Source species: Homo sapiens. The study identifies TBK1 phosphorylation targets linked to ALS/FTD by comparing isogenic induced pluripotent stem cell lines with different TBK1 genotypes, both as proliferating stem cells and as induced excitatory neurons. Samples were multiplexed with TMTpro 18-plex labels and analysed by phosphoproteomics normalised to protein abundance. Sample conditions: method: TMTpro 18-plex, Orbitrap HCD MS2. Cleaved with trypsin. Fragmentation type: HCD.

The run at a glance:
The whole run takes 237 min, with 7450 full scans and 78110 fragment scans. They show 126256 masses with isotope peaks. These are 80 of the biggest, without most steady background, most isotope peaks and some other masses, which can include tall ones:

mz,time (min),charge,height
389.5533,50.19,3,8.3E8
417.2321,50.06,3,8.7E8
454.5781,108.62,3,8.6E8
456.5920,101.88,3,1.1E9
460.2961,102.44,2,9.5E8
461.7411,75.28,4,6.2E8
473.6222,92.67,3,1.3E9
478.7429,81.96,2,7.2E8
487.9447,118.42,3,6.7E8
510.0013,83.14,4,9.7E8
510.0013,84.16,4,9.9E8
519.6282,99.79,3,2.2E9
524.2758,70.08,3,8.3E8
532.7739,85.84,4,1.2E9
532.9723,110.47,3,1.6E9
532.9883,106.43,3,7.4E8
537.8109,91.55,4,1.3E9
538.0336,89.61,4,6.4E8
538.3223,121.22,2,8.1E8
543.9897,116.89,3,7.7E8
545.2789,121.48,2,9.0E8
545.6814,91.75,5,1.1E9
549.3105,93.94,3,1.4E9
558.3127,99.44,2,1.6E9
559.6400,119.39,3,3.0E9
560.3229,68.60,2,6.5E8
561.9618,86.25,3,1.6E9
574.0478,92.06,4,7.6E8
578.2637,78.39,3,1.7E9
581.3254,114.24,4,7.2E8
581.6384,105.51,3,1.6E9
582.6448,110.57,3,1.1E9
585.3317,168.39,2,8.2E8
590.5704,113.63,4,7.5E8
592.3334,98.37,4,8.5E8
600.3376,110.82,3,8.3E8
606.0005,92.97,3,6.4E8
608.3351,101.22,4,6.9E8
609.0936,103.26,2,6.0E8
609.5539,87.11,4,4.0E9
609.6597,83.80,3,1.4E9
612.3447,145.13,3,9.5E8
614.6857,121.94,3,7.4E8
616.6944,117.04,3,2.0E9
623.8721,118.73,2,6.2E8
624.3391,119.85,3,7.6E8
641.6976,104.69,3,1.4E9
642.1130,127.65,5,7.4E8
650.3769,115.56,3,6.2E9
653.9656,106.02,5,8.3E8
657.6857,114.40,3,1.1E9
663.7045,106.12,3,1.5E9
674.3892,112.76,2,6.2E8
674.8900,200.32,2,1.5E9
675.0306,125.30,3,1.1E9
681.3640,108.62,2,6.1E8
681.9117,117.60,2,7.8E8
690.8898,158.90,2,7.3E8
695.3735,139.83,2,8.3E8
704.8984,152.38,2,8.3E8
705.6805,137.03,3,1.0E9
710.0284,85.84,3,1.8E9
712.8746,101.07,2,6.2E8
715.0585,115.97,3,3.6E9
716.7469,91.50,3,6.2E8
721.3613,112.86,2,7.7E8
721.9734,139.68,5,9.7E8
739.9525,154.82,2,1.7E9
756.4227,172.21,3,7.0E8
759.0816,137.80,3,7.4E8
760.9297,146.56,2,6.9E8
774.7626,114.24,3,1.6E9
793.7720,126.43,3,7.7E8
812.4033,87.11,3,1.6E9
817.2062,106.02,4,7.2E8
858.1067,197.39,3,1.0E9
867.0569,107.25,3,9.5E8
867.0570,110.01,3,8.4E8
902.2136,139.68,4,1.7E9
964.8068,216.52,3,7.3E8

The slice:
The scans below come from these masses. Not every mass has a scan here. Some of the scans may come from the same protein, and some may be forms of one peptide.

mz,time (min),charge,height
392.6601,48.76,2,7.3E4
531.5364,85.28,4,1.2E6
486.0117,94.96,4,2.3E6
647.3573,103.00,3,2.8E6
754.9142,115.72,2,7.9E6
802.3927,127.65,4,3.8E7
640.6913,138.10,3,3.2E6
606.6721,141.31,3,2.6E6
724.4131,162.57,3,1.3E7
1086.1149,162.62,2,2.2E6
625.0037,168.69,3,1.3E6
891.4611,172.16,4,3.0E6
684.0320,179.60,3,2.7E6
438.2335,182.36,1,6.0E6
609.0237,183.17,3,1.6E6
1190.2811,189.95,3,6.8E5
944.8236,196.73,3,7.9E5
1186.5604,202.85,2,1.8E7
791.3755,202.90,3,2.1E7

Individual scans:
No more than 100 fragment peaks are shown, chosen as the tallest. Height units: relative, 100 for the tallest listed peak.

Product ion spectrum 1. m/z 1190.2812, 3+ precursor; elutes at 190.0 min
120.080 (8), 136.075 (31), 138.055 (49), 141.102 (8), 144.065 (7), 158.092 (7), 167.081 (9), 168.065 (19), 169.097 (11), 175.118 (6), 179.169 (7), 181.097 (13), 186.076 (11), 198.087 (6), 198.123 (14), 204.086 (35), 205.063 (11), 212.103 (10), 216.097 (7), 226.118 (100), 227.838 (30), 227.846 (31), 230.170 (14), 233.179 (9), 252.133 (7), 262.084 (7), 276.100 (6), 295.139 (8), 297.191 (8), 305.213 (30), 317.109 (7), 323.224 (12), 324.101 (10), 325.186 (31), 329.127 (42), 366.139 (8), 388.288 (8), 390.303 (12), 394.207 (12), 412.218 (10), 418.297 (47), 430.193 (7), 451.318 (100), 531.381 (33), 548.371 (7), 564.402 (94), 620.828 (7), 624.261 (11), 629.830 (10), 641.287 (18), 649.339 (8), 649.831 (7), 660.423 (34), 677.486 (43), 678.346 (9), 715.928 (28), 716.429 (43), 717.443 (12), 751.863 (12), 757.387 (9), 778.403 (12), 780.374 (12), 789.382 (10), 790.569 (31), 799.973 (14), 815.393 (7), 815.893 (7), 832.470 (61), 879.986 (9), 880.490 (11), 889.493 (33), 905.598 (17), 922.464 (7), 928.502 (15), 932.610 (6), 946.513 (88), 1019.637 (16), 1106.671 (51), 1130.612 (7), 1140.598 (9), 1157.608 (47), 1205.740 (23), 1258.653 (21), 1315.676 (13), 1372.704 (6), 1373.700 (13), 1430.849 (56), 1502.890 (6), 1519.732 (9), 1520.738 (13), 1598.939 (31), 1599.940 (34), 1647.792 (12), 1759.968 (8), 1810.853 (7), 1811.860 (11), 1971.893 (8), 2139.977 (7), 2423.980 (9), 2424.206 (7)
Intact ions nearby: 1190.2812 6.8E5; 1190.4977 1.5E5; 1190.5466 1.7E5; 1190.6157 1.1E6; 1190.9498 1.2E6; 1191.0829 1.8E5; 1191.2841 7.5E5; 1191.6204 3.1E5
Putative peptide: (tmtpro)-LLEGDGGPNTGGM(ox)GAYC(cam)PAPQVSNDLLLK(tmtpro), probability 99%
Peaks accounted for:
immonium Y	136.075
int. PA-CO	141.102
int. PA	169.097
int. NT-H2O	198.087
int. PQ-CO	198.123
int. GM(ox)	205.063
int. PN	212.103
int. NT	216.097
int. PQ	226.118
int. GGM(ox)	262.084
int. M(ox)GA	276.100
cleaved tag	305.213
int. SND	317.109
int. YC(cam)	324.101
int. PQV	325.186
int. C(cam)PA	329.127
a1	390.303
int. PAPQ	394.207
int. PQVS	412.218
b1	418.297
int. SNDL	430.193
y1	451.318
b2	531.381
y2	564.402
int. PQVSND	641.287
b3	660.423
y3	677.486
y10^2	715.928
y10^2 iso1	716.429
b4	717.443
y4	790.569
y12^2	799.973
b5	832.470
y13^2	879.986
y13^2 iso1	880.490
b6	889.493
y5	905.598
b7-H2O	928.502
b7	946.513
y6	1019.637
y7	1106.671
b9	1157.608
y8	1205.740
b10	1258.653
b11	1315.676
b12	1372.704
y10	1430.849
b13	1519.732
b13 iso1	1520.738
y12	1598.939
y12 iso1	1599.940
b15	1647.792
b16	1810.853
b16 iso1	1811.860

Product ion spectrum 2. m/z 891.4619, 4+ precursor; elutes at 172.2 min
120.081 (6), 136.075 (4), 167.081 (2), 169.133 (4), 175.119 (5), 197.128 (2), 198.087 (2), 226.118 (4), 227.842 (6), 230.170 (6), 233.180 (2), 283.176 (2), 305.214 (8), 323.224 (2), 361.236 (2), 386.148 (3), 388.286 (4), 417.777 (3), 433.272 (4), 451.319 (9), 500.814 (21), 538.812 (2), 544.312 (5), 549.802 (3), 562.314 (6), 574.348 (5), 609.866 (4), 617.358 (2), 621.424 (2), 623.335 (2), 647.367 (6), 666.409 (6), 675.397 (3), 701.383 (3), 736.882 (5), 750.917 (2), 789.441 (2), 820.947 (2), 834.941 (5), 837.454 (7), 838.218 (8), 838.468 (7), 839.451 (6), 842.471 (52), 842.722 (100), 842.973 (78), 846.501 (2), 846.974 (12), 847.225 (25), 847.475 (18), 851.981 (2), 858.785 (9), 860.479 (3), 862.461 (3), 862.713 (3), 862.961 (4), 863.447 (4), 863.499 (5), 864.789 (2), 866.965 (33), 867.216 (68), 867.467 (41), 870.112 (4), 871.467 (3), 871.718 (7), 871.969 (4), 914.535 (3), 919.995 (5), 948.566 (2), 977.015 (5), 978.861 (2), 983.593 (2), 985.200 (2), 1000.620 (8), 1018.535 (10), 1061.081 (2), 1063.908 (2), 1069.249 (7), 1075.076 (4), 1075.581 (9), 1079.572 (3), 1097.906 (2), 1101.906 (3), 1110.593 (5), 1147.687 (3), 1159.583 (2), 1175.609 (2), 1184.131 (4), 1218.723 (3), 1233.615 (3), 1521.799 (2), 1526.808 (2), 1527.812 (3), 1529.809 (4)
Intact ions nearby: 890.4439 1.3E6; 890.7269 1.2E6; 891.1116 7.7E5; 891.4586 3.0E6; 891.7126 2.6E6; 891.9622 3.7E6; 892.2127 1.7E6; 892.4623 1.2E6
Putative peptide: (tmtpro)-QEINAARPQC(cam)PVGLNT(ph)LAFPS(ph)INRK(tmtpro), probability 99%
Peaks accounted for:
immonium F	120.081
cleaved tag	305.214
y3^2	361.236
int. PQC(cam)	386.148
y4^2	417.777
b1	433.272
y1	451.319
y6-H3PO4^2	500.814
b7^2	544.312
y6^2	549.802
b2	562.314
y7-H3PO4^2	574.348
y8-H3PO4^2	609.866
y7^2	623.335
y9-H3PO4^2	666.409
b3	675.397
b10^2	736.882
b4	789.441
b12^2	834.941
b5-H2O	842.471
b5	860.479
b13^2	863.447
precursor-H3PO4^4	866.965
precursor-H3PO4^4 iso1	867.216
precursor-H3PO4^4 iso2	867.467
b14^2	919.995
b15^2	977.015
y6-H3PO4	1000.620
b16-H3PO4^2	1018.535
b17-H3PO4^2	1075.076
b17-H3PO4^2 iso1	1075.581
b18-H3PO4^2	1110.593
y7-H3PO4	1147.687
b18^2	1159.583
b19-H3PO4^2	1184.131
y8-H3PO4	1218.723

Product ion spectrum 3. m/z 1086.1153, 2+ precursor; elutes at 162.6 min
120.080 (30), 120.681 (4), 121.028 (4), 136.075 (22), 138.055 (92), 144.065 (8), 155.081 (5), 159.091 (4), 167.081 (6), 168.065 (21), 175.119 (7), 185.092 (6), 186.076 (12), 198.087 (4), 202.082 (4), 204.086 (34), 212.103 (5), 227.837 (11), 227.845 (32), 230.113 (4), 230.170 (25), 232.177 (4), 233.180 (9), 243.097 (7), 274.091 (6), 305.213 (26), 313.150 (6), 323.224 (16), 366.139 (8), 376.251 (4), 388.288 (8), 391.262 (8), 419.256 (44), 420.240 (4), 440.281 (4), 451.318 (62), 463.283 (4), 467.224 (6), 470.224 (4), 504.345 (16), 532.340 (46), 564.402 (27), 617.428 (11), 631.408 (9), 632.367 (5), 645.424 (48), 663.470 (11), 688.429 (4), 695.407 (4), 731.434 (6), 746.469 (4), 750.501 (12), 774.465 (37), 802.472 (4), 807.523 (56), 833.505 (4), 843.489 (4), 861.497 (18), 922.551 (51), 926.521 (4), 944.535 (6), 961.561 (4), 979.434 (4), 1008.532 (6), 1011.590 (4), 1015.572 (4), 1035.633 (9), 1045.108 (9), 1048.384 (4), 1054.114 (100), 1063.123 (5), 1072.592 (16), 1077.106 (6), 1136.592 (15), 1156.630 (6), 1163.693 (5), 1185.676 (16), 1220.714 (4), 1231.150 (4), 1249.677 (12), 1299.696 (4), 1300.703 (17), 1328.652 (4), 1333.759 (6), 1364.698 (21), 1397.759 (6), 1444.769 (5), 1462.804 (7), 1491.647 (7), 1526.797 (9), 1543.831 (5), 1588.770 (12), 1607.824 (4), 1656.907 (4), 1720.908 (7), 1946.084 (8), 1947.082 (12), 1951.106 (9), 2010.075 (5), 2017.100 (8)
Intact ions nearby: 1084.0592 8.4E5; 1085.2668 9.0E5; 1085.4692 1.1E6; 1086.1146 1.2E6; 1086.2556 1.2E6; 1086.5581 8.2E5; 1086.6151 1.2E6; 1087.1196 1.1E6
Putative peptide: (tmtpro)-NLIESM(ox)QIN(deam)GSVLK(tmtpro), probability 99%
Peaks accounted for:
cleaved tag	305.213
a1	391.262
b1	419.256
y1	451.318
a2	504.345
b2	532.340
y2	564.402
a3	617.428
b3	645.424
y3	663.470
a4	746.469
y4	750.501
b4	774.465
y5	807.523
a5	833.505
b5-H2O	843.489
b5	861.497
y6	922.551
b6-CH4SO	944.535
b6	1008.532
y7	1035.633
precursor-CH4SO^2	1054.114
b7-CH4SO	1072.592
precursor-H2O^2	1077.106
b7	1136.592
y8	1163.693
b8-CH4SO	1185.676
b8	1249.677
b9-CH4SO	1300.703
y10-CH4SO	1333.759
b9	1364.698
y10	1397.759
y11-CH4SO	1462.804
y11	1526.797
b12-CH4SO	1543.831
b12	1607.824
b13-CH4SO	1656.907
b13	1720.908

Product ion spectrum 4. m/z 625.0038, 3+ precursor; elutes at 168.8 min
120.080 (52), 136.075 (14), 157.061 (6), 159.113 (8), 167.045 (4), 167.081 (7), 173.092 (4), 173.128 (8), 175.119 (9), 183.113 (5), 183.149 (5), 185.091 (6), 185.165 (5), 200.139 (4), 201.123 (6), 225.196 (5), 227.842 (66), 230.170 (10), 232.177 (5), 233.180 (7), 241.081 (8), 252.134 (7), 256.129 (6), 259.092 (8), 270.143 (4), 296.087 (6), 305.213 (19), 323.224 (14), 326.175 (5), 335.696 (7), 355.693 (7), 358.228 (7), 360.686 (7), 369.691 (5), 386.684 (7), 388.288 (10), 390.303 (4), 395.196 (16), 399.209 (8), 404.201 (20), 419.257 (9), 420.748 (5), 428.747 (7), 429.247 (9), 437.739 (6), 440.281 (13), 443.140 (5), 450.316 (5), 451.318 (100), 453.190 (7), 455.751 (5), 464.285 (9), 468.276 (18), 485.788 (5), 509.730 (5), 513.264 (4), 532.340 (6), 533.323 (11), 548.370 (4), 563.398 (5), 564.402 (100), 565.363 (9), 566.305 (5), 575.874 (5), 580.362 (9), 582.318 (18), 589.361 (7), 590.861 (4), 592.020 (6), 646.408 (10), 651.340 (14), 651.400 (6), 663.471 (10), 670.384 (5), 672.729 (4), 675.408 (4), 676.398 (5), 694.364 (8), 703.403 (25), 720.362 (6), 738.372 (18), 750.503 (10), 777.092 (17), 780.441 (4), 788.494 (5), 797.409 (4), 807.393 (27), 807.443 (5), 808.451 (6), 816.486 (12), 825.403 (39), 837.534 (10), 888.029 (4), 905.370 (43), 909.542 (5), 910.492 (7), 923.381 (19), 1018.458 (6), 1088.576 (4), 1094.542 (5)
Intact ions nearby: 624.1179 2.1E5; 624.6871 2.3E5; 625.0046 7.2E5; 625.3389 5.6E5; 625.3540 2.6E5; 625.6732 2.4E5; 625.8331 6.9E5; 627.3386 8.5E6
Putative peptide: (tmtpro)-YNS(ph)SSISSVLK(tmtpro), probability 95%
Peaks accounted for:
immonium Y	136.075
cleaved tag	305.213
a1	440.281
y1	451.318
b1	468.276
y2	564.402
b2	582.318
b3-H3PO4	651.340
y3	663.471
y10-H2O^2	694.364
b4-H3PO4	738.372
y4	750.503
b5-H3PO4	825.403
y5	837.534
b5-H2O	905.370
b5	923.381
b6-H2O	1018.458
Likely also present: (tmtpro)-NIGNLFEEAEK(tmtpro), charge 3, m/z 624.68; its peaks: b2 532.340, y2 580.362, b3 589.361, y3 651.400, b4 703.403, y4 780.441, b5 816.486

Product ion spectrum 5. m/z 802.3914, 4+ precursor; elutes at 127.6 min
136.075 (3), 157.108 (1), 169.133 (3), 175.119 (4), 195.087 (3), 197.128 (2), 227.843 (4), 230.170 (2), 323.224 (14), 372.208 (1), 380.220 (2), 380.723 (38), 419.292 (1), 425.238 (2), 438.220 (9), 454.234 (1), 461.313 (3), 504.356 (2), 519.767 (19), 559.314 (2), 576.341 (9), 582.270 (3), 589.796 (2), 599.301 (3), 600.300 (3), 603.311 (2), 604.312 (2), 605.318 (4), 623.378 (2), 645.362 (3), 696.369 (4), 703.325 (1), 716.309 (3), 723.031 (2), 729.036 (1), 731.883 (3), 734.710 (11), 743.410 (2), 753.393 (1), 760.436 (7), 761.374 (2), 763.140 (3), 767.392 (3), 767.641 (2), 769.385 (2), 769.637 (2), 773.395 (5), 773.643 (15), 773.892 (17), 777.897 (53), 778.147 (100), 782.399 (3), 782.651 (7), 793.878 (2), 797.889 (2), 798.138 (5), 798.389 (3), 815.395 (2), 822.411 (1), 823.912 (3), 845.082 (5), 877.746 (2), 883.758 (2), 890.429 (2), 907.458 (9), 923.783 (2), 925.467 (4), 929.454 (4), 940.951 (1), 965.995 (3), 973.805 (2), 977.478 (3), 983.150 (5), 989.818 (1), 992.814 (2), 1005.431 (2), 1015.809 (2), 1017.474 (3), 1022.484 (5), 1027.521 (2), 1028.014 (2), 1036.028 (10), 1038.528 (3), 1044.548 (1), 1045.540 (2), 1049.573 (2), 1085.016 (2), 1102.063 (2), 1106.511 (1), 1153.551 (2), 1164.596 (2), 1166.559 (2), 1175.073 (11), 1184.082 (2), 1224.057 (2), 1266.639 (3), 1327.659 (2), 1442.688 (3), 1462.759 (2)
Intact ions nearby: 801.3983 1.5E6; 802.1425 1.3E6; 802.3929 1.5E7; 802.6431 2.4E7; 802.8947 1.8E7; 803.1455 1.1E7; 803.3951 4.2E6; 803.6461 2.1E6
Putative peptide: unidentified

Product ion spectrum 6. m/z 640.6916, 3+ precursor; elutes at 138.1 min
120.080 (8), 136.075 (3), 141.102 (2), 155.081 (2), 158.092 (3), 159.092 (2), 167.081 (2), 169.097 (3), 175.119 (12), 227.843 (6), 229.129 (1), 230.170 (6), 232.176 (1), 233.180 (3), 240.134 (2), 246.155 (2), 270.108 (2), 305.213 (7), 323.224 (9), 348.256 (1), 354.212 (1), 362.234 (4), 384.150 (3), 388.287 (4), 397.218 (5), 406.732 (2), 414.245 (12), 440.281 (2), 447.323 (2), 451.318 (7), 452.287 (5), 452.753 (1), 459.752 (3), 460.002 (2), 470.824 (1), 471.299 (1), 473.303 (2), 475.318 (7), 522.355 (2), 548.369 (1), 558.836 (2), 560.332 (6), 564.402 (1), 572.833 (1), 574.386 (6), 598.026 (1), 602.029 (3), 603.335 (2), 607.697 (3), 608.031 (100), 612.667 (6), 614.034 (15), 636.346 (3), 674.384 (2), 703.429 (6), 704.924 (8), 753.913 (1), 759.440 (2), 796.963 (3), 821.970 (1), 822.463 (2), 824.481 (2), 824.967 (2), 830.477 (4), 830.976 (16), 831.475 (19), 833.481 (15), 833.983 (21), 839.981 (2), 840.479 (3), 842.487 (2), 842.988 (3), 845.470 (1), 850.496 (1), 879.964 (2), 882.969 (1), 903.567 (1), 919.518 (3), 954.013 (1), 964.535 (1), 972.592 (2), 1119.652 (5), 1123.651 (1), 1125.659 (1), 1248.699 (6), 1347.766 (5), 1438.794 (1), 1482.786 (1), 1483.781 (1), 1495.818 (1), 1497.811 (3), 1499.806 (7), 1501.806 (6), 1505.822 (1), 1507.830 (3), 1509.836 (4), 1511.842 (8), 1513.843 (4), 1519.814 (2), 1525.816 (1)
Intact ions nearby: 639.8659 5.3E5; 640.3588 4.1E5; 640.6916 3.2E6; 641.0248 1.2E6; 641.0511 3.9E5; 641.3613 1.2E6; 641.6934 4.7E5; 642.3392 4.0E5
Putative peptide: (tmtpro)-GIVEFS(ph)GK(tmtpro)PAAR, probability 99%
Peaks accounted for:
immonium F	120.080
int. PA-CO	141.102
y1-NH3	158.092
int. PA	169.097
y1	175.119
y2-NH3	229.129
int. PAA	240.134
y2	246.155
cleaved tag	305.213
b1	362.234
y4-NH3	397.218
y4	414.245
a2	447.323
y6^2	452.287
b2	475.318
y8-H3PO4^2	560.332
b3	574.386
precursor-H3PO4^3	608.031
y10-H3PO4^2	674.384
b4	703.429
b8-H3PO4^2	704.924
b8^2	753.913
b11-H3PO4^2	824.481
b5	850.496
y6	903.567
b6-H3PO4	919.518
y7-H3PO4	972.592
y8-H3PO4	1119.652
y9-H3PO4	1248.699
y10-H3PO4	1347.766

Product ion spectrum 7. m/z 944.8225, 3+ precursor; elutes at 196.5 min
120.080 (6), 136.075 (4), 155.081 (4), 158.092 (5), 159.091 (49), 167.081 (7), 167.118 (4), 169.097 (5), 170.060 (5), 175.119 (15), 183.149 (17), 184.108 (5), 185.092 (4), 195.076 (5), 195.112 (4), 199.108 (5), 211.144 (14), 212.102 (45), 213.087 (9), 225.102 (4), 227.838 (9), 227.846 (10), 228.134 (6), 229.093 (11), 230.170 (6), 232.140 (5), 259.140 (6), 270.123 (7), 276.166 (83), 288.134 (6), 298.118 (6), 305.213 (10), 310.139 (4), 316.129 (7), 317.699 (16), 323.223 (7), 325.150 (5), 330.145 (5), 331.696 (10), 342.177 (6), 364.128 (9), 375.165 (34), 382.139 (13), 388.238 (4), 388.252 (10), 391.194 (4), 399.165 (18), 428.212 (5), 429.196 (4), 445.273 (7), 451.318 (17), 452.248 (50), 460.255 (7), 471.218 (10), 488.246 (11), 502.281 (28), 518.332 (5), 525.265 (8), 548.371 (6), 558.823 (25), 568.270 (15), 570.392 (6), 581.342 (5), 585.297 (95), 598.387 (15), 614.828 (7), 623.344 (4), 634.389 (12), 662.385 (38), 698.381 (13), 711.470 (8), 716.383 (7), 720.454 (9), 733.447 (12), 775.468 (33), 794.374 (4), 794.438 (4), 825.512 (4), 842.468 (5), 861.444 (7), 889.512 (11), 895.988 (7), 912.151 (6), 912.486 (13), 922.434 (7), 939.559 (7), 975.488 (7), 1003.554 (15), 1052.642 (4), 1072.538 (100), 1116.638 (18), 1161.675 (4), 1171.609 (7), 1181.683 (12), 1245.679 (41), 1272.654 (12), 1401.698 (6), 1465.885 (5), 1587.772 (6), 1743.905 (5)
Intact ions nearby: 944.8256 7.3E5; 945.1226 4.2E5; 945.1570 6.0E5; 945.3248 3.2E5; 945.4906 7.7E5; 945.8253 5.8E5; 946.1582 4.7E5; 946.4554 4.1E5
Putative peptide: (tmtpro)-M(ox)PIINNLEWETVPNYLPPDTR, probability 99%
Peaks accounted for:
immonium Y	136.075
y1-NH3	158.092
immonium W	159.091
int. PP-CO	167.118
y1	175.119
int. PI-CO	183.149
int. PN-CO	184.108
int. PD-CO	185.092
int. PP	195.112
int. PI	211.144
int. PN	212.102
int. PD	213.087
int. IN	228.134
int. NN	229.093
y2-NH3	259.140
y2	276.166
int. EW-CO	288.134
int. EW-H2O	298.118
cleaved tag	305.213
int. PPD	310.139
int. EW	316.129
int. INN	342.177
int. PNY	375.165
y3	391.194
b1	452.248
y4-NH3	471.218
y4	488.246
y5-NH3	568.270
y5	585.297
b3-CH4SO	598.387
a3	634.389
b3	662.385
y6	698.381
b4-CH4SO	711.470
b4	775.468
b5-CH4SO	825.512
y7	861.444
b5	889.512
b6-CH4SO	939.559
y8	975.488
b6	1003.554
b7-CH4SO	1052.642
y9	1072.538
b7	1116.638
y10	1171.609
b8-CH4SO	1181.683
b8	1245.679
y11	1272.654
y12	1401.698
y13	1587.772
b12-NH3	1743.905

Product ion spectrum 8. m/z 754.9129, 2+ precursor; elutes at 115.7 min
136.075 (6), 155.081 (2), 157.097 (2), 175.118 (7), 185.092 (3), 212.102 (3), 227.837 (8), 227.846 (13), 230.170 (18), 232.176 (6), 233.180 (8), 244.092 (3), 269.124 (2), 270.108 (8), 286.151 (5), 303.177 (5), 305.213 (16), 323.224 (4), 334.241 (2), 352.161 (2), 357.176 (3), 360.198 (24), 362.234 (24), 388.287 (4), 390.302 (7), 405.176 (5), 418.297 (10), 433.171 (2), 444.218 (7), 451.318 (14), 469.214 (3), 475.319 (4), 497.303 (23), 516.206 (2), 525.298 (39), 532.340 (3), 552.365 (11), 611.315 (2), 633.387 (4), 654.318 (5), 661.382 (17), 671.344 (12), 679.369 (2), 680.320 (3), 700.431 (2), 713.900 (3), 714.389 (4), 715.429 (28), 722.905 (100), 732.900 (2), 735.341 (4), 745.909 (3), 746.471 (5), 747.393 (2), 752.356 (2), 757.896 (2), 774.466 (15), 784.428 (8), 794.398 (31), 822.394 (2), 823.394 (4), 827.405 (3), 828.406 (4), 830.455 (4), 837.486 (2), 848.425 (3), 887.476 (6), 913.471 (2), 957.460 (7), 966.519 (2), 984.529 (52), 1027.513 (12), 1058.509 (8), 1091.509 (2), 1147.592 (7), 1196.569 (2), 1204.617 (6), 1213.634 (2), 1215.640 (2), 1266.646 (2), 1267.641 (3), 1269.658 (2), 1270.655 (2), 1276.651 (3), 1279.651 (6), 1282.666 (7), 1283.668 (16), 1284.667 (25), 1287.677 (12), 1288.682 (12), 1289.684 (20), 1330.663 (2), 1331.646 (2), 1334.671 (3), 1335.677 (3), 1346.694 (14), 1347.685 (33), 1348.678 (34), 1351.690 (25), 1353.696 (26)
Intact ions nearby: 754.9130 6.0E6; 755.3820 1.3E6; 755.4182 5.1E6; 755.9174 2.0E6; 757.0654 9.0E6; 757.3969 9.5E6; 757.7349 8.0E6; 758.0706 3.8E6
Putative peptide: (tmtpro)-GYPGDYTK(tmtpro), probability 99%
Peaks accounted for:
immonium Y	136.075
int. PGD	270.108
cleaved tag	305.213
a1	334.241
b1	362.234
int. YPGD	433.171
y1	451.318
a2	497.303
b2	525.298
y2	552.365
b4	679.369
y3	715.429
precursor-H2O^2	745.909
b5	794.398
y4	830.455
y5	887.476
b6	957.460
y6-H2O	966.519
y6	984.529
b7	1058.509
y7	1147.592

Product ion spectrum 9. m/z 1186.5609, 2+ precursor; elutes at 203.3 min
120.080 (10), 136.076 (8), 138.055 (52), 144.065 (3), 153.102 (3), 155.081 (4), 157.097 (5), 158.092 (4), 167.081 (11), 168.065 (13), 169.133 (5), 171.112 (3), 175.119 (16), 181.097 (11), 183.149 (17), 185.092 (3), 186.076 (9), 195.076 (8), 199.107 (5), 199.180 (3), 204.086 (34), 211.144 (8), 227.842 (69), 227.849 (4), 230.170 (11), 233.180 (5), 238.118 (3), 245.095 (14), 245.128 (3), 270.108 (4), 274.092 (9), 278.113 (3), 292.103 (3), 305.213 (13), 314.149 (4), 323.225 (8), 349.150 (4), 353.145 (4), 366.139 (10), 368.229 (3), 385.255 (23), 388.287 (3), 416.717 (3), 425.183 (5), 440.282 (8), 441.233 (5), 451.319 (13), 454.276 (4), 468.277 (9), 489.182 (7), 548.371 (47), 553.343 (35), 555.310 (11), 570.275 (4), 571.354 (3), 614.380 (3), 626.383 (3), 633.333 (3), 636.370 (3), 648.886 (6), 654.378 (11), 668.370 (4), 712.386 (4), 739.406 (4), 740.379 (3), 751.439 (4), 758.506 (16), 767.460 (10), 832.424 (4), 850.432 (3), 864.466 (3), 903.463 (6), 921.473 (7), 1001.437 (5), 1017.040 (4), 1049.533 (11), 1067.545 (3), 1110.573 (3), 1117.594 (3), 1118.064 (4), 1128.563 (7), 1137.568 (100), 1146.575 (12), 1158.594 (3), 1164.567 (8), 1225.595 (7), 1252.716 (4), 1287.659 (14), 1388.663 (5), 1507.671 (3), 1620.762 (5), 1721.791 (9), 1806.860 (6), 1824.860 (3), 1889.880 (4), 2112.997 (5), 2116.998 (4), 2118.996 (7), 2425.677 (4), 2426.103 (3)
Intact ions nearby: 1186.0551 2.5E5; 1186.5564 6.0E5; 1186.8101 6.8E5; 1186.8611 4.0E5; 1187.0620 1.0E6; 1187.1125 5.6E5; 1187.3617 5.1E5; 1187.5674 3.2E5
Putative peptide: (tmtpro)-YSVLNNDDYFADVS(ph)PLR, probability 99%
Peaks accounted for:
immonium F	120.080
immonium Y	136.076
y1-NH3	158.092
y1	175.119
cleaved tag	305.213
y3-NH3	368.229
y3	385.255
a1	440.282
y4-H3PO4	454.276
b1	468.277
y5-H3PO4	553.343
b2	555.310
a3	626.383
b3-H2O	636.370
b3	654.378
y6-H3PO4	668.370
y7-H3PO4	739.406
b4	767.460
y9-H3PO4	1049.533
b7	1110.573
precursor-H3PO4^2	1137.568
y10-H3PO4	1164.567
b8	1225.595
b9	1388.663
y13-H3PO4	1507.671
y14-H3PO4	1620.762
b12	1721.791
y16-H3PO4	1806.860
b14-H3PO4	1889.880

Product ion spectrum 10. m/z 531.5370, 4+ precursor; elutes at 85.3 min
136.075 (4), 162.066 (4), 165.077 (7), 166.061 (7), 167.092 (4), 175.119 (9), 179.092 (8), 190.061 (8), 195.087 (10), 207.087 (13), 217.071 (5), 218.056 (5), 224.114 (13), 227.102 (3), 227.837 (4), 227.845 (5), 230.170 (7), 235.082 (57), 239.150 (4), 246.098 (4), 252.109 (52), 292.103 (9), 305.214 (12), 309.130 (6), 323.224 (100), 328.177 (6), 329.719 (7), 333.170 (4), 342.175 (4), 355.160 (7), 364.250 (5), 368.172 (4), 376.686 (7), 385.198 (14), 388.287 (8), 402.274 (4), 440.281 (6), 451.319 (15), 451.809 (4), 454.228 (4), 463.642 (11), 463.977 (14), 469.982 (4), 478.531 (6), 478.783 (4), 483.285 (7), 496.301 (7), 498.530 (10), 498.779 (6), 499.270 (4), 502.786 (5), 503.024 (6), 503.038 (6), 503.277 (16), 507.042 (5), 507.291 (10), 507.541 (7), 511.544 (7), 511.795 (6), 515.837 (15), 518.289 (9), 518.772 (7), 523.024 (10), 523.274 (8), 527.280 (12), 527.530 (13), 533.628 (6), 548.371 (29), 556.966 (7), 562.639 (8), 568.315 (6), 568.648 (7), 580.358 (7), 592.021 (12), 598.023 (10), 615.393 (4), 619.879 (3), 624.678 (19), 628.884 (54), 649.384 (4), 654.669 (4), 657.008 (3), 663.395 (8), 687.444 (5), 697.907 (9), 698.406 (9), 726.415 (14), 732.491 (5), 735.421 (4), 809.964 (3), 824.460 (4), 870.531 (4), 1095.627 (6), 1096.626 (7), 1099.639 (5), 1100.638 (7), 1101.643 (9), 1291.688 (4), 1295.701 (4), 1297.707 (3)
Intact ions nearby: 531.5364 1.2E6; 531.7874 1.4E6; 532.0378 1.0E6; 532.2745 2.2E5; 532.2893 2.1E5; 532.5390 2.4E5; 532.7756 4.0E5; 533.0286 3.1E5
Putative peptide: (tmtpro)-NHGSS(ph)PEQVVRPK(tmtpro), probability 95%
Peaks accounted for:
cleaved tag	305.214
b4-NH3^2	342.175
b5-H3PO4^2	385.198
y4^2	402.274
y1	451.319
y5^2	451.809
precursor-H3PO4^4	507.042
precursor-H3PO4^4 iso1	507.291
precursor-H3PO4^4 iso2	507.541
y6^2	515.837
y11^3	523.274
precursor-NH3^4	527.280
precursor-NH3^4 iso1	527.530
y2	548.371
y7^2	580.358
y8-H2O^2	619.879
y8^2	628.884
y9-H3PO4^2	663.395
y3-NH3	687.444
y11-H3PO4^2	735.421

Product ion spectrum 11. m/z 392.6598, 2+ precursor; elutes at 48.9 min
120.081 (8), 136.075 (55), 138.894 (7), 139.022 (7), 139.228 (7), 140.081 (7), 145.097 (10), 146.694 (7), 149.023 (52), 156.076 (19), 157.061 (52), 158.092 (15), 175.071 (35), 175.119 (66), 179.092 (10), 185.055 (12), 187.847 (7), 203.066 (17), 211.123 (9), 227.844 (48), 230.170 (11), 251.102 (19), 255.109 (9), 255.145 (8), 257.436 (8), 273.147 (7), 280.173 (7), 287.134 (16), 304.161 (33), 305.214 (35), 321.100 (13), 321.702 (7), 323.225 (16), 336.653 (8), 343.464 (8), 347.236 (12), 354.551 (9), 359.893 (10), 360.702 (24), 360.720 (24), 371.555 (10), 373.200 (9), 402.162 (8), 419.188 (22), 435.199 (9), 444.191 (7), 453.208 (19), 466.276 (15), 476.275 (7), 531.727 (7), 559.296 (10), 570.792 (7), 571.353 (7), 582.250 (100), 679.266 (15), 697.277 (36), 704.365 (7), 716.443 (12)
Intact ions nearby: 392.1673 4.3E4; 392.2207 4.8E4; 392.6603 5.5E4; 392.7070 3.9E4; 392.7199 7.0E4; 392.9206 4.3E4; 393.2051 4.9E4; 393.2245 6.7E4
Putative peptide: unidentified

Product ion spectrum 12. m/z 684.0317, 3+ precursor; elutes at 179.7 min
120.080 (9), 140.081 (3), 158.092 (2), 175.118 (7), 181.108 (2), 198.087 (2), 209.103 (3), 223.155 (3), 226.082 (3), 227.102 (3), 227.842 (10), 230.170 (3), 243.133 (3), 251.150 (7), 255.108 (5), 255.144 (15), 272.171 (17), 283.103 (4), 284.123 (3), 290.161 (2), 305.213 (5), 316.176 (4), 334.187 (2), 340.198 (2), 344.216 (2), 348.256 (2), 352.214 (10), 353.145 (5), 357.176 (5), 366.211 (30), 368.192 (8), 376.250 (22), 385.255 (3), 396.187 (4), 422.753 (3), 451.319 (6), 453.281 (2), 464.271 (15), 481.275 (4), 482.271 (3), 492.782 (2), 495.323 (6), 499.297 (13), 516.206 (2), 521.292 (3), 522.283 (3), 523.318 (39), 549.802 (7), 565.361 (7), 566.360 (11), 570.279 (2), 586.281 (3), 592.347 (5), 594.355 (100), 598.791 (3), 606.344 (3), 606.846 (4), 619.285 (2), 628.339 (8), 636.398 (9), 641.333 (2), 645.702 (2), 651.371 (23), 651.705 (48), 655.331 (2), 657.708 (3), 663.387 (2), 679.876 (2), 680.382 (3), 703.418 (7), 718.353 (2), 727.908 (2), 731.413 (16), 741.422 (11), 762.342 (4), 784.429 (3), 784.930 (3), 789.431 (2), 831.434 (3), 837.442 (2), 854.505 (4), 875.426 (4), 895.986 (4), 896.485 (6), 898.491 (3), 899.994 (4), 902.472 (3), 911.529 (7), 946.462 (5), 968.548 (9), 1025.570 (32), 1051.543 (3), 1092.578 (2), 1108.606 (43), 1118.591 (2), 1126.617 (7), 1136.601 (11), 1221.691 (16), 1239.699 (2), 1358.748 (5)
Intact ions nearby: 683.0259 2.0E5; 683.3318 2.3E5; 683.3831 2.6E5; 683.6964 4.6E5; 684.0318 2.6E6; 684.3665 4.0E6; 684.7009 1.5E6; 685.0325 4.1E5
Putative peptide: (tmtpro)-AFAHIT(ph)GGGLLENIPR, probability 99%
Peaks accounted for:
immonium F	120.080
y1-NH3	158.092
y1	175.118
int. AH-CO	181.108
int. AH	209.103
int. HI-CO	223.155
int. LE	243.133
int. HI	251.150
y2-NH3	255.144
y2	272.171
cleaved tag	305.213
a1	348.256
int. LEN	357.176
b4^2	366.211
b1	376.250
y3	385.255
b5^2	422.753
b6-H3PO4^2	464.271
y4-NH3	482.271
b7-H3PO4^2	492.782
a2	495.323
y4	499.297
b8-H3PO4^2	521.292
b2	523.318
b9-H3PO4^2	549.802
a3	566.360
b8^2	570.279
b3	594.355
b9^2	598.791
b10-H3PO4^2	606.344
y5	628.339
precursor-H3PO4^3	651.371
precursor-H3PO4^3 iso1	651.705
b10^2	655.331
y13-H3PO4^2	679.876
y13-H3PO4^2 iso1	680.382
a4	703.418
b4	731.413
y6	741.422
b13-H3PO4^2	784.429
b13-H3PO4^2 iso1	784.930
y7	854.505
y8	911.529
y9	968.548
y10	1025.570
y11-H3PO4	1108.606
y12-H3PO4	1221.691
y13-H3PO4	1358.748

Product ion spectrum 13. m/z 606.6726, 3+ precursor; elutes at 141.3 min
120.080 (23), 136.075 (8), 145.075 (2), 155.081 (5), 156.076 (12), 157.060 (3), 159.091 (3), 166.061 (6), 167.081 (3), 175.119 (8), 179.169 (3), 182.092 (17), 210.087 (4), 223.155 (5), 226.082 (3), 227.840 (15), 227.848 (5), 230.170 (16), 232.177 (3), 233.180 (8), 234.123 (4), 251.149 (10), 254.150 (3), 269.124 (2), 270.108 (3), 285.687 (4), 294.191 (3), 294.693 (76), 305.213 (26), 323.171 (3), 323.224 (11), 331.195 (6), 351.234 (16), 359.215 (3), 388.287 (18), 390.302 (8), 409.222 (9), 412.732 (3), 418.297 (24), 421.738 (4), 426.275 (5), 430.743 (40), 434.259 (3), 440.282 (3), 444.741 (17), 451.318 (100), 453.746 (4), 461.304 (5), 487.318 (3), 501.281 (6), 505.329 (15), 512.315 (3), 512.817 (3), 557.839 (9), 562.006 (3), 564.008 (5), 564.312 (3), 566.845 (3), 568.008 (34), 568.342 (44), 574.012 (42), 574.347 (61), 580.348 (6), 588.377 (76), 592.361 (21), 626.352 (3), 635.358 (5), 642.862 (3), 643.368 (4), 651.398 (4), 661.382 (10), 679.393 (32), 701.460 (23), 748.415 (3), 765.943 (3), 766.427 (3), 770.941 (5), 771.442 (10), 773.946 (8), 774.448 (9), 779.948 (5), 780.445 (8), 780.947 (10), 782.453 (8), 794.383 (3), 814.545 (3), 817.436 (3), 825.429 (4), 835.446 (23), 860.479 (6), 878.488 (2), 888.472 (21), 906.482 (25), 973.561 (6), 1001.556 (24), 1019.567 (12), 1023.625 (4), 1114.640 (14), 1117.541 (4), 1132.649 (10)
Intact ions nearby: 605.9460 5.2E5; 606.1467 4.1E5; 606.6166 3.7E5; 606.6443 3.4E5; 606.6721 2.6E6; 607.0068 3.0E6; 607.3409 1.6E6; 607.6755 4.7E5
Putative peptide: (tmtpro)-LSSSSS(ph)ALLHK(tmtpro), probability 90% or (tmtpro)-LSSSS(ph)SALLHK(tmtpro), probability 5%
The doubt is over which residue is modified.
Peaks accounted for under the best match:
int. LH-CO	223.155
int. LH	251.149
y2^2	294.693
cleaved tag	305.213
y3^2	351.234
a1	390.302
b1	418.297
y1	451.318
b2-H2O	487.318
b2	505.329
precursor-H3PO4^3	574.012
b3-H2O	574.347
y2	588.377
b3	592.361
b10-H3PO4^2	635.358
a4	651.398
b4-H2O	661.382
b4	679.393
y3	701.460
b5-H2O	748.415
b5	766.427
y4	814.545
b6-H3PO4	835.446
b7-H3PO4	906.482
b8-H3PO4	1019.567
b8	1117.541
b9-H3PO4	1132.649

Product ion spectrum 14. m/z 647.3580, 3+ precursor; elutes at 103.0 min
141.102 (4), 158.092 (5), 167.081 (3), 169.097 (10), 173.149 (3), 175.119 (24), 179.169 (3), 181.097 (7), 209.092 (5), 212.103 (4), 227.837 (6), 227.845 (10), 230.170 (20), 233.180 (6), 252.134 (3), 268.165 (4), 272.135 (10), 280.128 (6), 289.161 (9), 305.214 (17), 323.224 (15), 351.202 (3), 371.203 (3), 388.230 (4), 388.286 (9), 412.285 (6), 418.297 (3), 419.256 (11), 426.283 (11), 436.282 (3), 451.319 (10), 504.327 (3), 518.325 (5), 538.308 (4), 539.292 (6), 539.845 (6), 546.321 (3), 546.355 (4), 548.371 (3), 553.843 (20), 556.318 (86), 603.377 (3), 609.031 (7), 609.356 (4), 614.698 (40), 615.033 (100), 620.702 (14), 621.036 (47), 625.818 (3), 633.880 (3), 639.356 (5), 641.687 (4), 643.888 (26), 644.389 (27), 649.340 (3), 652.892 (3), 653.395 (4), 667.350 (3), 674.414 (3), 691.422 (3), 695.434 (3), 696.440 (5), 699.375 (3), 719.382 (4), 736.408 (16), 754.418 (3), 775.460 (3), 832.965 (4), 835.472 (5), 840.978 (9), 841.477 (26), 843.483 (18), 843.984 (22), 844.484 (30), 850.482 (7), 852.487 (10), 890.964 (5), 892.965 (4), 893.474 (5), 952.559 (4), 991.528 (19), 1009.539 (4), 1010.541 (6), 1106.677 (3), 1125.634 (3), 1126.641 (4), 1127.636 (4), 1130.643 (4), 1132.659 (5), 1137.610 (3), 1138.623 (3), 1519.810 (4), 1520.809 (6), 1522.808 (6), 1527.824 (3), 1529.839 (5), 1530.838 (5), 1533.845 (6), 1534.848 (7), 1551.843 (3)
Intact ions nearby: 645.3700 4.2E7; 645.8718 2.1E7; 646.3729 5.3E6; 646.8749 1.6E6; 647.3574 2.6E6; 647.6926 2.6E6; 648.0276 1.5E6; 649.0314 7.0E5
Putative peptide: (tmtpro)-NK(tmtpro)PSAPT(ph)PAVNR, probability 99%
Peaks accounted for:
y1-NH3	158.092
y1	175.119
int. PAV	268.165
y2-NH3	272.135
y2	289.161
cleaved tag	305.214
y3-NH3	371.203
y3	388.230
b1	419.256
b2^2	426.283
b4^2	518.325
y5-NH3	539.292
b5^2	553.843
y5	556.318
precursor-H3PO4^3	614.698
y6-H3PO4	639.356
precursor-NH3^3	641.687
b7-H3PO4^2	643.888
b7-H3PO4^2 iso1	644.389
y7-H3PO4	736.408
y10-H3PO4	991.528
b5	1106.677

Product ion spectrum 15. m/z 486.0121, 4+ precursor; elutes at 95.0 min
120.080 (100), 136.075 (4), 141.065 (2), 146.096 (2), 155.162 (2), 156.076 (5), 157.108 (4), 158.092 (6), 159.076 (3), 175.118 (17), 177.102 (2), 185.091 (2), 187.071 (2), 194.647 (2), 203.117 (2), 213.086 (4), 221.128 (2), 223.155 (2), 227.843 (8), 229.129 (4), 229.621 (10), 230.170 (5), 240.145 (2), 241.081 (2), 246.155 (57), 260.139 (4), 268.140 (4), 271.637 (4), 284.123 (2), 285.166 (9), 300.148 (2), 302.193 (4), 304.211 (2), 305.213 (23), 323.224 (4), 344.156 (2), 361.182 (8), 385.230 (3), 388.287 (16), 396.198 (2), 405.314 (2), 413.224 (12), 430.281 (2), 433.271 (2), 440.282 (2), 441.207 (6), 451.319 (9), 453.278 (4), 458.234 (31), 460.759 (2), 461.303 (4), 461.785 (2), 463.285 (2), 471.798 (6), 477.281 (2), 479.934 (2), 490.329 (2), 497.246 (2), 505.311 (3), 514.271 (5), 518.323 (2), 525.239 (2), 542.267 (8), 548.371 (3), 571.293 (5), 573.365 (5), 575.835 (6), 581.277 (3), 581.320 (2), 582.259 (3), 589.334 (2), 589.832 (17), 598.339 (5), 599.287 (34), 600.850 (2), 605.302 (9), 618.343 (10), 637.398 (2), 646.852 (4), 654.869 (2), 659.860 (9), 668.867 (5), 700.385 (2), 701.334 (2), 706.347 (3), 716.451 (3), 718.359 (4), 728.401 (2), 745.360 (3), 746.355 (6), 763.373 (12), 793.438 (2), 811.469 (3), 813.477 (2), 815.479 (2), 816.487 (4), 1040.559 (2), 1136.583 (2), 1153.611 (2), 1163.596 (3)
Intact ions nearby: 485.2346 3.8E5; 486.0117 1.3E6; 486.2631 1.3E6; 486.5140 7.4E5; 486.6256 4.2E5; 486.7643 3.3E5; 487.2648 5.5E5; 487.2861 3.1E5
Putative peptide: RQQEGFK(tmtpro)GTFPDAR, probability 99%
Peaks accounted for:
immonium F	120.080
int. GT-H2O	141.065
y1-H2O	157.108
y1-NH3	158.092
int. GT	159.076
y1	175.118
int. PD-CO	185.091
int. EG	187.071
int. PD	213.086
y2-NH3	229.129
y4^2	229.621
y2	246.155
b2-NH3	268.140
b4^2	271.637
int. PDA	284.123
b2	285.166
b5^2	300.148
cleaved tag	305.213
y3-NH3	344.156
y3	361.182
a3	385.230
b3-NH3	396.198
b3	413.224
y4-NH3	441.207
y4	458.234
int. K(tmtpro)G	490.329
a4	514.271
b4-NH3	525.239
b4	542.267
a5	571.293
b5-H2O	581.277
b7-NH3^2	581.320
b5-NH3	582.259
y8-H2O^2	589.334
b7^2	589.832
y8^2	598.339
b5	599.287
y5	605.302
b8^2	618.343
int. GFK(tmtpro)	637.398
b9-H2O^2	659.860
b9^2	668.867
y10^2	700.385
y6	706.347
a6	718.359
y7-H2O	745.360
b6	746.355
y7	763.373

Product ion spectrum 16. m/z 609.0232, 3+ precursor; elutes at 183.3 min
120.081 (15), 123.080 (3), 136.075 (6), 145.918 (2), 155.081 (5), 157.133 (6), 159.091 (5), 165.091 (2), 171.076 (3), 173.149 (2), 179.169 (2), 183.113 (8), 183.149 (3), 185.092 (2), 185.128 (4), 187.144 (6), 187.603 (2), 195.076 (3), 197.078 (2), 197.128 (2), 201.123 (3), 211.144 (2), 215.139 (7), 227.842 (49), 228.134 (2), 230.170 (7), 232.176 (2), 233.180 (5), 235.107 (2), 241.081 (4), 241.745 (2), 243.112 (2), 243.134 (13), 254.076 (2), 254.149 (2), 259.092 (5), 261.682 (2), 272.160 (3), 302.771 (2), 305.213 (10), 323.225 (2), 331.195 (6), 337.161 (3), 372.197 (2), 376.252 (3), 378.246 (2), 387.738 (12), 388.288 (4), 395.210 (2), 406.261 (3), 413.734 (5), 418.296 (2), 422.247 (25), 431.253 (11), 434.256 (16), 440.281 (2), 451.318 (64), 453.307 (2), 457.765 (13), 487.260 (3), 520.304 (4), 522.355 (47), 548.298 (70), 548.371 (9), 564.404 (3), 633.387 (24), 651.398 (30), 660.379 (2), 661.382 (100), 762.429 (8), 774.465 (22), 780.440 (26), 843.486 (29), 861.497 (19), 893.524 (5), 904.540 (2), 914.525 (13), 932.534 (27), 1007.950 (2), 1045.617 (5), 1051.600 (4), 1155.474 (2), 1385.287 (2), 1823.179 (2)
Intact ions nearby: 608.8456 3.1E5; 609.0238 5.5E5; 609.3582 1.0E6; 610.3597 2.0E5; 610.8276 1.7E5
Putative peptide: (tmtpro)-ENLISALEEAK(tmtpro), probability 99%
Peaks accounted for:
int. AL-CO	157.133
int. IS-H2O	183.113
int. AL	185.128
int. IS	201.123
int. LE-CO	215.139
int. NL	228.134
int. EE-H2O	241.081
int. LE	243.134
int. ISA-H2O	254.149
int. EE	259.092
y2^2	261.682
int. ISA	272.160
cleaved tag	305.213
a1	406.261
b1	434.256
y1	451.318
a2	520.304
y2	522.355
b2	548.298
a3	633.387
y3	651.398
b3	661.382
y4-H2O	762.429
b4	774.465
y4	780.440
b5-H2O	843.486
b5	861.497
y5	893.524
a6	904.540
b6-H2O	914.525
b6	932.534
b7	1045.617
y7	1051.600

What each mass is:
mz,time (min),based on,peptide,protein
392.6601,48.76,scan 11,no label,-
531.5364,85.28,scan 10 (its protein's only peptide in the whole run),(tmtpro)-NHGSS(ph)PEQVVRPK(tmtpro),PJA2 (rests on one peptide)
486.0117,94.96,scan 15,RQQEGFK(tmtpro)GTFPDAR,NONO
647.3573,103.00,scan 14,(tmtpro)-NK(tmtpro)PSAPT(ph)PAVNR,PLCH1
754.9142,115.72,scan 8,(tmtpro)-GYPGDYTK(tmtpro),GART
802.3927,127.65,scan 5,no label,-
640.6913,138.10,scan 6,(tmtpro)-GIVEFS(ph)GK(tmtpro)PAAR,NONO
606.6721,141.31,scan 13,(tmtpro)-LSSSSS(ph)ALLHK(tmtpro) (site uncertain),PLCH1
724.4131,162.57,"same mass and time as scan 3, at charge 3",(tmtpro)-NLIESM(ox)QIN(deam)GSVLK(tmtpro),GART
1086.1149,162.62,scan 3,(tmtpro)-NLIESM(ox)QIN(deam)GSVLK(tmtpro),GART
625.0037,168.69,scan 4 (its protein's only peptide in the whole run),(tmtpro)-YNS(ph)SSISSVLK(tmtpro),FXR2 (rests on one peptide)
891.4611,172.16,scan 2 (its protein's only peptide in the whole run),(tmtpro)-QEINAARPQC(cam)PVGLNT(ph)LAFPS(ph)INRK(tmtpro),PELI2 (rests on one peptide)
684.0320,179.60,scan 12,(tmtpro)-AFAHIT(ph)GGGLLENIPR,GART
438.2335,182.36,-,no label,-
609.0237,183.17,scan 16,(tmtpro)-ENLISALEEAK(tmtpro),GART
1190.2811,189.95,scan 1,(tmtpro)-LLEGDGGPNTGGM(ox)GAYC(cam)PAPQVSNDLLLK(tmtpro),GART
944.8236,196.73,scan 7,(tmtpro)-M(ox)PIINNLEWETVPNYLPPDTR,MRM3
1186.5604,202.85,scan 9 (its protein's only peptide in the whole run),(tmtpro)-YSVLNNDDYFADVS(ph)PLR,KNOP1 (rests on one peptide)
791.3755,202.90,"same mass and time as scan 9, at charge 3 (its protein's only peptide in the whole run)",(tmtpro)-YSVLNNDDYFADVS(ph)PLR,KNOP1 (rests on one peptide)

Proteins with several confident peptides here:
- Scans 1, 3, 8, 12 and 16: 5 peptides of Trifunctional purine biosynthetic protein adenosine-3 (GART, P22102). These scans cover residues 221-249, 343-350, 394-404, 677-692 and 780-793 of its 1010 residues.
- Scans 6 and 15: 2 peptides of Non-POU domain-containing octamer-binding protein (NONO, Q15233). These scans cover residues 191-202 and 365-378 of its 471 residues.
- Scans 13 and 14: 2 peptides of 1-phosphatidylinositol 4,5-bisphosphate phosphodiesterase eta-1 (PLCH1, Q4KWH8). These scans cover residues 1025-1035 and 1617-1628 of its 1693 residues.